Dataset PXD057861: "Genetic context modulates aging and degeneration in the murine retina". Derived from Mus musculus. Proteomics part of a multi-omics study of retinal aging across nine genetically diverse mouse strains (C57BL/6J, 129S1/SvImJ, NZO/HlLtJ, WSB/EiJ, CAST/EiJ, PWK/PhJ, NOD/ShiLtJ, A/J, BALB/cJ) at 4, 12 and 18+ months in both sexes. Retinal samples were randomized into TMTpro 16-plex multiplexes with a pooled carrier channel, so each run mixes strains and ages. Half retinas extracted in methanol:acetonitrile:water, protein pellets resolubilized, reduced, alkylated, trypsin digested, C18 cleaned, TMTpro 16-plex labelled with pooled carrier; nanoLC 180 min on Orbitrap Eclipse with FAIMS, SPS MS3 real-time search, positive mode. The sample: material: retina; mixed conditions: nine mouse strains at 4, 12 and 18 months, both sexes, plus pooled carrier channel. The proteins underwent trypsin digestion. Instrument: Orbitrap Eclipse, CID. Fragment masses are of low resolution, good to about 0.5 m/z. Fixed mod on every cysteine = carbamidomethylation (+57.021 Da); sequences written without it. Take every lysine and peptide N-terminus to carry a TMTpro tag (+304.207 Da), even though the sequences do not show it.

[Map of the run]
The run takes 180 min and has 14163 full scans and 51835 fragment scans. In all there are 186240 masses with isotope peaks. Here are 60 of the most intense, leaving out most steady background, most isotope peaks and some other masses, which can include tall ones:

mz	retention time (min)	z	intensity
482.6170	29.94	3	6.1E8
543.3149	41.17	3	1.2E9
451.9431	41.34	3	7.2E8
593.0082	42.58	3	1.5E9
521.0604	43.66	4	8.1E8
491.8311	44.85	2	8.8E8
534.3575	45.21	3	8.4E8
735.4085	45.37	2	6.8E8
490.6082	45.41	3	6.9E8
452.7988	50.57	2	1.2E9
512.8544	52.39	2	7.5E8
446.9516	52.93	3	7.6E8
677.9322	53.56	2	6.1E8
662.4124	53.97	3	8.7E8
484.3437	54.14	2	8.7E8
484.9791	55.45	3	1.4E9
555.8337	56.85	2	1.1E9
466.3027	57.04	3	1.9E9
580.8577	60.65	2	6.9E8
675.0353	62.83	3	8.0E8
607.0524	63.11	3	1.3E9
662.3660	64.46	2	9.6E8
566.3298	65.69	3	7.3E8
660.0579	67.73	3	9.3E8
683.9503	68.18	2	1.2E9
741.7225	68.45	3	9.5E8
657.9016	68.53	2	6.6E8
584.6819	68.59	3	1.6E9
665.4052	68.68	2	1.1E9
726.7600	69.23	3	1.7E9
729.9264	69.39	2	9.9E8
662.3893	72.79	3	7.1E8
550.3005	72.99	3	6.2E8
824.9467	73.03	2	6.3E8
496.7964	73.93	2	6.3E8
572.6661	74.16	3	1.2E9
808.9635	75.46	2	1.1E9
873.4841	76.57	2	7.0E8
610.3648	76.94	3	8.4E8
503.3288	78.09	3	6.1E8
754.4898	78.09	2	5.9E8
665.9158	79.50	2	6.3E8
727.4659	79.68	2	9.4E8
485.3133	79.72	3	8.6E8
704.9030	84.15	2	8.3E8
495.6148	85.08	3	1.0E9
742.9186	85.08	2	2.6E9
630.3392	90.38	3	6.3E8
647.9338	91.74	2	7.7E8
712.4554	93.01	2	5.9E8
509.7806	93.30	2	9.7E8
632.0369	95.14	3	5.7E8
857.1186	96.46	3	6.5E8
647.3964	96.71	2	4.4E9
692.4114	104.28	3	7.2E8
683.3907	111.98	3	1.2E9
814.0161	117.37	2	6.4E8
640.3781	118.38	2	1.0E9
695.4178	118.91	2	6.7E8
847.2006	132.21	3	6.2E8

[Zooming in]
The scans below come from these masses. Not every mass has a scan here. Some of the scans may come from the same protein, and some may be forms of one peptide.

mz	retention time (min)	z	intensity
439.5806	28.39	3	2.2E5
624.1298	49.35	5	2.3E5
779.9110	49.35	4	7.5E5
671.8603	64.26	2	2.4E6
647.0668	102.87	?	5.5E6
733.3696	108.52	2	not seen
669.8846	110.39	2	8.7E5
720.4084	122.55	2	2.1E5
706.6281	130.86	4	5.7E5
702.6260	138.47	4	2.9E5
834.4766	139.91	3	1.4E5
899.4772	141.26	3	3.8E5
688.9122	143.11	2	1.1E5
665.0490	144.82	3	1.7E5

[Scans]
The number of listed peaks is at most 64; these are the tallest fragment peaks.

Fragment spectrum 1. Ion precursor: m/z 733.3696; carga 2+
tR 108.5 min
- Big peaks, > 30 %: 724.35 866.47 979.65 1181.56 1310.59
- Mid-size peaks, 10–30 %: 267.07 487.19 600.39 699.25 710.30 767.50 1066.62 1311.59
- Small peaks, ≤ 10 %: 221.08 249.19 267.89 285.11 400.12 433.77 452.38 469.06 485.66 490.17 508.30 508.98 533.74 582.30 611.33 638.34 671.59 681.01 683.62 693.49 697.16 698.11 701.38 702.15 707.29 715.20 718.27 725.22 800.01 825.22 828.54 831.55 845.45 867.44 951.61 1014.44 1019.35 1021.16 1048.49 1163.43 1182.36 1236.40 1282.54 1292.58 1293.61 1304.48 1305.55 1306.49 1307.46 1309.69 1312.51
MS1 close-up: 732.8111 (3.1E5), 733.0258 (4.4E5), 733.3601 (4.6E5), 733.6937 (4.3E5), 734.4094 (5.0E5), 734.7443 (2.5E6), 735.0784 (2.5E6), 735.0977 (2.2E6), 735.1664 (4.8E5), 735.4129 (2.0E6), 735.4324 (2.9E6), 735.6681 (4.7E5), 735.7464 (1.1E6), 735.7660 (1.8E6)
Shortlist:
1. FWEVISDEH (high)
Assigned peaks: 285.11 [y2 +EH] | 400.12 [y3 +D] | 487.19 [y4 +S] | 600.39 [y5 +I] | 699.25 [y6 +V] | 1014.44 [y8 +WE] | 452.38 [b1 +F] | 638.34 [b2 +W] | 767.50 [b3 +E] | 866.47 [b4 +V] | 979.65 [b5 +I] | 1066.62 [b6 +S] | 1181.56 [b7 +D] | 1310.59 [b8 +E] | 267.07 [y2-H2O] | 469.06 [y4-H2O] | 582.30 [y5-H2O] | 1048.49 [b6-H2O] | 1292.58 [b8-H2O] | 951.61 [a5] | 724.35 [parent-H2O²⁺] | 867.44 [b4 isotope] | 1182.36 [b7 isotope] | 1311.59 [b8 isotope]

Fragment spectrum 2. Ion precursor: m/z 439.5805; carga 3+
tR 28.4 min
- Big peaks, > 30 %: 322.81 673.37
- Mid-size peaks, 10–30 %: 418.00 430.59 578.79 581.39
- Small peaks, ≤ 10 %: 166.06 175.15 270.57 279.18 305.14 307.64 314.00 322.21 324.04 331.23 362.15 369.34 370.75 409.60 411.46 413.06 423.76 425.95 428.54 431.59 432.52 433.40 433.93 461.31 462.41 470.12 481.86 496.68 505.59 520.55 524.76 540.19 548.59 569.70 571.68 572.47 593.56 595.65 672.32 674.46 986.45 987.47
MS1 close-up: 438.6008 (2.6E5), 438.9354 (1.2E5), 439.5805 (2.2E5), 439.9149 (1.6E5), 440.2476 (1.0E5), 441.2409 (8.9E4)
Shortlist:
1. GVPDSPERR (high)
Assigned peaks: 175.15 [y1 +R] | 331.23 [y2 +R] | 166.06 [y2²⁺] | 322.81 [y5²⁺ +SPE] | 461.31 [b2 +GV] | 673.37 [b4 +PD] | 986.45 [b7 +SPE] | 433.40 [a2] | 433.93 [parent-H2O³⁺] | 462.41 [b2 isotope] | 674.46 [b4 isotope] | 987.47 [b7 isotope]

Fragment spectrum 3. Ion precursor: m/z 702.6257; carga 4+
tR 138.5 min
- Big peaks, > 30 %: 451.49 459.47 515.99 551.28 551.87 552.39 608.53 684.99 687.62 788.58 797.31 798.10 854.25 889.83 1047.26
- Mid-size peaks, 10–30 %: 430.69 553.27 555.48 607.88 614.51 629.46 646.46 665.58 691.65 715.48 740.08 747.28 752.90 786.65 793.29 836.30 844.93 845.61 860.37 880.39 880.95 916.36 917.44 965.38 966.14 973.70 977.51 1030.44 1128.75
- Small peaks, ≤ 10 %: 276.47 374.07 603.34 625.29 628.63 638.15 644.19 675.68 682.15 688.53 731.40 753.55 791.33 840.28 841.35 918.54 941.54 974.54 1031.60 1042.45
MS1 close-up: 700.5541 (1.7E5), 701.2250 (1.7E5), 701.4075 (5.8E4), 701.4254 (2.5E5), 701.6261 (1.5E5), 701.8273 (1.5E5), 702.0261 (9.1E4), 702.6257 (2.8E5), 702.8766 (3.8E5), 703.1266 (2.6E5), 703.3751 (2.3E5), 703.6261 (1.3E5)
Shortlist:
1. ANQELGLALDSWDLDFYTK (high)
Assigned peaks: 451.49 [y1 +K] | 715.48 [y3 +YT] | 977.51 [y5 +DF] | 603.34 [y7²⁺ +DL] | 740.08 [y9²⁺ +SW] | 797.31 [y10²⁺ +D] | 854.25 [y11²⁺ +L] | 889.83 [y12²⁺ +A] | 747.28 [b4] | 860.37 [b5 +L] | 917.44 [b6 +G] | 1030.44 [b7 +L] | 607.88 [b9²⁺ +AL] | 665.58 [b10²⁺ +D] | 916.36 [b14²⁺] | 973.70 [b15²⁺ +D] | 1047.26 [b16²⁺ +F] | 1128.75 [b17²⁺ +Y] | 918.54 [b6 isotope] | 1031.60 [b7 isotope]

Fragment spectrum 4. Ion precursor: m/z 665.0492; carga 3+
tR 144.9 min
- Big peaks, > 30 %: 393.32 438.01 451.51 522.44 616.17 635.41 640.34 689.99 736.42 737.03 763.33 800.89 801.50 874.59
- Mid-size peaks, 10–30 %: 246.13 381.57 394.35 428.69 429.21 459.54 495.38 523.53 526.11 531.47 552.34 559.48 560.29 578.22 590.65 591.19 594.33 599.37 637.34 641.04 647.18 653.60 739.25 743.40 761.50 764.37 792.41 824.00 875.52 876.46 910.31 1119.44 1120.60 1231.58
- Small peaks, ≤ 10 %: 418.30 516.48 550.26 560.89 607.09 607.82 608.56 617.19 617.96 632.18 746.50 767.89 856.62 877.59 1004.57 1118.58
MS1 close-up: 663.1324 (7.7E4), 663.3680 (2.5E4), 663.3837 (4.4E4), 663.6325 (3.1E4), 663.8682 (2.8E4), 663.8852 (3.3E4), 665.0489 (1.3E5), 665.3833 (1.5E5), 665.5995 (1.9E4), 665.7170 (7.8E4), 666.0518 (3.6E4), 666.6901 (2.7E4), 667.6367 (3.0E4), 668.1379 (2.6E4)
Shortlist:
1. LLETIDQLQLEFAR (high)
Assigned peaks: 246.13 [y2 +AR] | 393.32 [y3 +F] | 522.44 [y4 +E] | 635.41 [y5 +L] | 763.33 [y6 +Q] | 876.46 [y7 +L] | 1004.57 [y8 +Q] | 418.30 [b1 +L] | 531.47 [b2 +L] | 761.50 [b4 +ET] | 559.48 [b7²⁺ +IDQ] | 616.17 [b8²⁺ +L] | 736.42 [b10²⁺ +QL] | 800.89 [b11²⁺ +E] | 910.31 [b13²⁺ +FA] | 856.62 [b5-H2O] | 607.09 [b8-H2O²⁺] | 874.59 [b5 or b12²⁺] | 394.35 [y3 isotope] | 523.53 [y4 isotope] | 764.37 [y6 isotope] | 877.59 [y7 isotope]

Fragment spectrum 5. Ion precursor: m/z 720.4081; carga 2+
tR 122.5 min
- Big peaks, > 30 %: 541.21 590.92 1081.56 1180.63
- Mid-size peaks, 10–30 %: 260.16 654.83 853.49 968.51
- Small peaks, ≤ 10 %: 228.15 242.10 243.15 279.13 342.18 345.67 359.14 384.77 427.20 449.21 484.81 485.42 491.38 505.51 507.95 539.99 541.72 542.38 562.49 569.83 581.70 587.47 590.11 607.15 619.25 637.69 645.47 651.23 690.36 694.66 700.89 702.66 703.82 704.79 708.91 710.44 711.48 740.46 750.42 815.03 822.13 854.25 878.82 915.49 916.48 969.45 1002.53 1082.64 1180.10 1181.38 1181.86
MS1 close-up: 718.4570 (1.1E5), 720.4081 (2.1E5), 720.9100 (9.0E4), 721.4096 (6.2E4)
Shortlist:
1. SNLAYDIVQL (high)
Assigned peaks: 260.16 [y2 +QL] | 359.14 [y3 +V] | 587.47 [y5 +DI] | 750.42 [y6 +Y] | 619.25 [b3 +SNL] | 690.36 [b4 +A] | 853.49 [b5 +Y] | 968.51 [b6 +D] | 1081.56 [b7 +I] | 1180.63 [b8 +V] | 242.10 [y2-H2O] | 243.15 [y2-NH3] | 342.18 [y3-NH3] | 711.48 [parent-H2O²⁺] | 969.45 [b6 isotope] | 1082.64 [b7 isotope]

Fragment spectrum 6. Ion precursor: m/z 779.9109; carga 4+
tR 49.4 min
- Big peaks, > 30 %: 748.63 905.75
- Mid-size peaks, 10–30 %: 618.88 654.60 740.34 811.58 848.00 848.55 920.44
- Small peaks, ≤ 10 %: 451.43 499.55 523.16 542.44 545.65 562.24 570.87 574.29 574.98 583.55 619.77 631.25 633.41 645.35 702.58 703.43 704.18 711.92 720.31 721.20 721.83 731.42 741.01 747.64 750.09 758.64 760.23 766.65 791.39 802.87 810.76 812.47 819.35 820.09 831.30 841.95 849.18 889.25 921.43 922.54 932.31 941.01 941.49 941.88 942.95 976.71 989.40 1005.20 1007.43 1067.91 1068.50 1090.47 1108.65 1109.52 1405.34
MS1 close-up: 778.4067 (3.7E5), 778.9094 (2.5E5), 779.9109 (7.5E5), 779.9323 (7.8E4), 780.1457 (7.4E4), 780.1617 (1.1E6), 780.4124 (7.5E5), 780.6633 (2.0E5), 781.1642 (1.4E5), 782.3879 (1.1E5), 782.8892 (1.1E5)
Shortlist:
1. AGEASAESTGAADGAAPEEGEAKK (high)
Assigned peaks: 451.43 [y1 +K] | 570.87 [y5²⁺] | 748.63 [y8²⁺ +PEE] | 848.00 [y11²⁺ +GAA] | 905.75 [y12²⁺ +D] | 941.01 [y13²⁺ +A] | 976.71 [y14²⁺ +A] | 1005.20 [y15²⁺ +G] | 633.41 [b4] | 720.31 [b5 +S] | 791.39 [b6 +A] | 920.44 [b7 +E] | 1007.43 [b8 +S] | 618.88 [b11²⁺ +TGA] | 654.60 [b12²⁺ +A] | 711.92 [b13²⁺ +D] | 740.34 [b14²⁺ +G] | 811.58 [b16²⁺ +AA] | 921.43 [b7 isotope]

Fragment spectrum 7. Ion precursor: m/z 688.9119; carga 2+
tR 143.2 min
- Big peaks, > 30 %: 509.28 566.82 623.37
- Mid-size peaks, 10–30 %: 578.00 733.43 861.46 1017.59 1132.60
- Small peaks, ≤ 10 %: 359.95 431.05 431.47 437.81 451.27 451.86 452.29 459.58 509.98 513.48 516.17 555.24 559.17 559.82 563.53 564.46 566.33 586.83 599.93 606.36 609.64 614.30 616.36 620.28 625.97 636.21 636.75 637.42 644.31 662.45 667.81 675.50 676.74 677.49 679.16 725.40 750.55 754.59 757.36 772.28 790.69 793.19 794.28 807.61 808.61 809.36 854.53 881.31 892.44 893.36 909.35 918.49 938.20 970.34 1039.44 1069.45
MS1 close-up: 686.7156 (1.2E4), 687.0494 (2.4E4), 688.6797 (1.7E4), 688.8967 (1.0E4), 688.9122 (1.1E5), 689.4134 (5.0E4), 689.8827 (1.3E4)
Shortlist:
1. ALMLQGVDLL (high)
Assigned peaks: 516.17 [y5] | 644.31 [y6 +Q] | 757.36 [y7 +L] | 620.28 [b3 +ALM] | 733.43 [b4 +L] | 861.46 [b5 +Q] | 918.49 [b6 +G] | 1017.59 [b7 +V] | 1132.60 [b8 +D]

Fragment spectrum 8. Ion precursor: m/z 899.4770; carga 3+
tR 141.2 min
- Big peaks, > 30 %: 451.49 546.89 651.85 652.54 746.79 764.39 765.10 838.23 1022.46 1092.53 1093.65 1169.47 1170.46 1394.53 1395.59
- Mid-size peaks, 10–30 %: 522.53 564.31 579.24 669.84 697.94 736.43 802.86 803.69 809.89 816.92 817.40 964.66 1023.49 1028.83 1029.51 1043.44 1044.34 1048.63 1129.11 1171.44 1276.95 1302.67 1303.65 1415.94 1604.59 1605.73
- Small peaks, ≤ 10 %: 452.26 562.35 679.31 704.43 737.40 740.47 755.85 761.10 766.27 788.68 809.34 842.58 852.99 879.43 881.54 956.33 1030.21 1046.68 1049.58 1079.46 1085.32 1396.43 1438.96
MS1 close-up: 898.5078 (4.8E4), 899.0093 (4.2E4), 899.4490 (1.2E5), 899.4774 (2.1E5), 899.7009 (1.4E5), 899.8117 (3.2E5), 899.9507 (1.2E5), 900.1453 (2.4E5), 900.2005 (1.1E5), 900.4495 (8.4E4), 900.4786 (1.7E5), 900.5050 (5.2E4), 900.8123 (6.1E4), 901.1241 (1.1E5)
Shortlist:
1. FMYFEFPQPLPVCGDIK (high)
Assigned peaks: 451.49 [y1 +K] | 564.31 [y2 +I] | 679.31 [y3 +D] | 736.43 [y4 +G] | 1092.53 [y7 +PVC] | 546.89 [y7²⁺] | 1302.67 [y9 +PL] | 651.85 [y9²⁺] | 764.39 [y11²⁺ +PQ] | 838.23 [y12²⁺ +F] | 1022.46 [b5] | 1169.47 [b6 +F] | 1394.53 [b8 +PQ] | 697.94 [b8²⁺] | 746.79 [b9²⁺ +P] | 1604.59 [b10 +L] | 802.86 [b10²⁺] | 879.43 [y5-NH3] | 1048.63 [y15-H2O²⁺] | 842.58 [b11-H2O²⁺] | 1023.49 [b5 isotope] | 1093.65 [y7 isotope] | 1170.46 [b6 isotope] | 1303.65 [y9 isotope] | 1605.73 [b10 isotope]

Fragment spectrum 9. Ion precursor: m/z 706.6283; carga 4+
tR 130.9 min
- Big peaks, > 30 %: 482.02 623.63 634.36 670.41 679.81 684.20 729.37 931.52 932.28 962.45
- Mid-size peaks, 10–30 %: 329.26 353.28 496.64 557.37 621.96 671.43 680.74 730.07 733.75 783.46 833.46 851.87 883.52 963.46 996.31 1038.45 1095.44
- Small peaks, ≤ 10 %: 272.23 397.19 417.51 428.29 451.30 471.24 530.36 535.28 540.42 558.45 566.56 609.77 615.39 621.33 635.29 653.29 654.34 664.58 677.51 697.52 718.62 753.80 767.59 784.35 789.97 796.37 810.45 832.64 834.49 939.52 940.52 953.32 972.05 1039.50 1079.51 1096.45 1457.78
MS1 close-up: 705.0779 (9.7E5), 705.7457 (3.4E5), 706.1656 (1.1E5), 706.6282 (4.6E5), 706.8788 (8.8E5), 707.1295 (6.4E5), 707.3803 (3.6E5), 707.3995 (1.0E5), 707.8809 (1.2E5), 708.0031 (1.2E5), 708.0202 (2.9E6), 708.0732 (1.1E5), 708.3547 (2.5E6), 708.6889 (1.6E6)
Shortlist:
1. DDVAQEPWLVPGSNDLLLEVGPR (high)
Assigned peaks: 272.23 [y2 +PR] | 329.26 [y3 +G] | 428.29 [y4 +V] | 557.37 [y5 +E] | 670.41 [y6 +L] | 783.46 [y7 +L] | 684.20 [y13²⁺] | 733.75 [y14²⁺ +V] | 789.97 [y15²⁺ +L] | 931.52 [y17²⁺ +PW] | 996.31 [y18²⁺ +E] | 1095.44 [y20²⁺ +AQ] | 535.28 [b2 +DD] | 634.36 [b3 +V] | 353.28 [b4²⁺ +A] | 833.46 [b5 +Q] | 962.45 [b6 +E] | 482.02 [b6²⁺] | 623.63 [b8²⁺ +PW] | 679.81 [b9²⁺ +L] | 1457.78 [b10 +V] | 729.37 [b10²⁺] | 653.29 [y6-NH3] | 558.45 [y5 isotope] | 671.43 [y6 isotope] | 784.35 [y7 isotope] | 834.49 [b5 isotope] | 963.46 [b6 isotope]

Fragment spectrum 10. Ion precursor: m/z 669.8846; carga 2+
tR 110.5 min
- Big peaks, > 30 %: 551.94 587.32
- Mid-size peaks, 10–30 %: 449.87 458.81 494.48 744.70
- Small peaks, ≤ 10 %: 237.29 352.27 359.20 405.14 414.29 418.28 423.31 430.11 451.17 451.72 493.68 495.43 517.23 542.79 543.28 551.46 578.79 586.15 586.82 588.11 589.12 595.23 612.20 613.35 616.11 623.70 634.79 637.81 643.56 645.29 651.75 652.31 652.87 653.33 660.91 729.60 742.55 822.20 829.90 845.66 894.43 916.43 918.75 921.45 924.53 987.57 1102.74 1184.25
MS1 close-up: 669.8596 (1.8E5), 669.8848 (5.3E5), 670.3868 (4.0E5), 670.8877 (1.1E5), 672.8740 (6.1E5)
Shortlist:
1. IVQVTAADAF (high)
Assigned peaks: 423.31 [y4] | 494.48 [y5 +A] | 595.23 [y6 +T] | 822.20 [y8 +QV] | 921.45 [y9 +V] | 418.28 [b1 +I] | 645.29 [b3 +VQ] | 744.70 [b4 +V] | 845.66 [b5 +T] | 916.43 [b6 +A] | 987.57 [b7 +A] | 1102.74 [b8 +D] | 660.91 [parent-H2O²⁺] | 495.43 [y5 isotope]

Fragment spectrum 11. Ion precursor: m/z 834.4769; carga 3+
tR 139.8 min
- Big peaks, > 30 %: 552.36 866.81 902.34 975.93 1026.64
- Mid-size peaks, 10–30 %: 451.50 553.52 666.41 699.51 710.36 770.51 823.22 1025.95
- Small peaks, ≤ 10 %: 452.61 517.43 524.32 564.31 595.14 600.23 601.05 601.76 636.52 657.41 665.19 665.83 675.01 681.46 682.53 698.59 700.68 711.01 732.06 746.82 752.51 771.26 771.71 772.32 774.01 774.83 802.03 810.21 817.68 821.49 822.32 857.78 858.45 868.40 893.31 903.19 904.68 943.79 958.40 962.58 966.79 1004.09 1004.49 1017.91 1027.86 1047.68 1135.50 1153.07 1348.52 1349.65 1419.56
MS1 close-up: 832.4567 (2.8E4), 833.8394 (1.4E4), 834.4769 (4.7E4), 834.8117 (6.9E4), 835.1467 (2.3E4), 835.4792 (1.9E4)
Shortlist:
1. ELQGSLDSTLAQLAAFTK (high)
Assigned peaks: 451.50 [y1 +K] | 552.36 [y2 +T] | 699.51 [y3 +F] | 770.51 [y4 +A] | 1047.68 [b7] | 675.01 [b10²⁺ +STL] | 710.36 [b11²⁺ +A] | 774.83 [b12²⁺ +Q] | 866.81 [b14²⁺ +LA] | 902.34 [b15²⁺ +A] | 975.93 [b16²⁺ +F] | 681.46 [y3-H2O] | 752.51 [y4-H2O] | 657.41 [b3-H2O] | 1025.95 [b17²⁺ or y17-H2O²⁺] | 452.61 [y1 isotope] | 553.52 [y2 isotope] | 700.68 [y3 isotope]

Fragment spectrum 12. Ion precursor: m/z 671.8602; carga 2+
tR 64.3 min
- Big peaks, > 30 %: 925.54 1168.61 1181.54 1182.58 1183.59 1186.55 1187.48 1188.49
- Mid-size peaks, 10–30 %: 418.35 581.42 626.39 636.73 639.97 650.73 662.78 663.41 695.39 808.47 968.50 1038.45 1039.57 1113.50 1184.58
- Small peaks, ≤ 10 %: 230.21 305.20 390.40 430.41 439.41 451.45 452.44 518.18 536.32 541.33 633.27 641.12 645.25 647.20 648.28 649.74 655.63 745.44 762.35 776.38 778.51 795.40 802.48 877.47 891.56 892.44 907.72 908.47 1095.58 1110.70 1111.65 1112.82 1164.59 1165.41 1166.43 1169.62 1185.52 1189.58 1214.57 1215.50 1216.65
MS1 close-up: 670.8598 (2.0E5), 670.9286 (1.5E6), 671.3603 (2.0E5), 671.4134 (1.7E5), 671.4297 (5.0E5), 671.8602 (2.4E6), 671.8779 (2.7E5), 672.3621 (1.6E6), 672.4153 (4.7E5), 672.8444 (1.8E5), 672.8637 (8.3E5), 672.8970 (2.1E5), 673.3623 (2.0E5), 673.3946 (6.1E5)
Shortlist:
1. IYNLCAER (high)
Assigned peaks: 648.28 [y5] | 762.35 [y6 +N] | 925.54 [y7 +Y] | 418.35 [b1 +I] | 581.42 [b2 +Y] | 695.39 [b3 +N] | 808.47 [b4 +L] | 968.50 [b5 +C] | 1039.57 [b6 +A] | 1168.61 [b7 +E] | 518.18 [y4-NH3] | 745.44 [y6-NH3] | 908.47 [y7-NH3] | 390.40 [a1] | 662.78 [parent-H2O²⁺] | 1169.62 [b7 isotope]

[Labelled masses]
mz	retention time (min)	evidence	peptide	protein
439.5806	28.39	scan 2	GVPDSPERR	Gad1
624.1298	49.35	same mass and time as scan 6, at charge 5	AGEASAESTGAADGAAPEEGEAKK	Basp1
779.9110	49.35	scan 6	AGEASAESTGAADGAAPEEGEAKK	Basp1
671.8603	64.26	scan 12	IYNLCAER	Pten
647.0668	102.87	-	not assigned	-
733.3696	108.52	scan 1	FWEVISDEH	Tubb5 (or a close relative)
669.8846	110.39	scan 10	IVQVTAADAF	Slc1a3
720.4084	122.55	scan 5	SNLAYDIVQL	Hspa4
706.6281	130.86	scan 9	DDVAQEPWLVPGSNDLLLEVGPR	Pfas
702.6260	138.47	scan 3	ANQELGLALDSWDLDFYTK	Pfas
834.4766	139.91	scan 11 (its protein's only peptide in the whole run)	ELQGSLDSTLAQLAAFTK	Golgb1 (rests on one peptide)
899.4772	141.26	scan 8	FMYFEFPQPLPVCGDIK	Pten
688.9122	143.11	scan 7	ALMLQGVDLL	Hspd1
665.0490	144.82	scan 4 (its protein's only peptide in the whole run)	LLETIDQLQLEFAR	Actn3 (rests on one peptide)

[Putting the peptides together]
- Scans 3 and 9: 2 peptides of Phosphoribosylformylglycinamidine synthase (Pfas, Q5SUR0). These scans cover residues 71-93 and 187-205 of its 1337 residues.
- Scans 8 and 12: 2 peptides of Phosphatidylinositol 3,4,5-trisphosphate 3-phosphatase and dual-specificity protein phosphatase PTEN (Pten, O08586). These scans cover residues 67-74 and 238-254 of its 403 residues.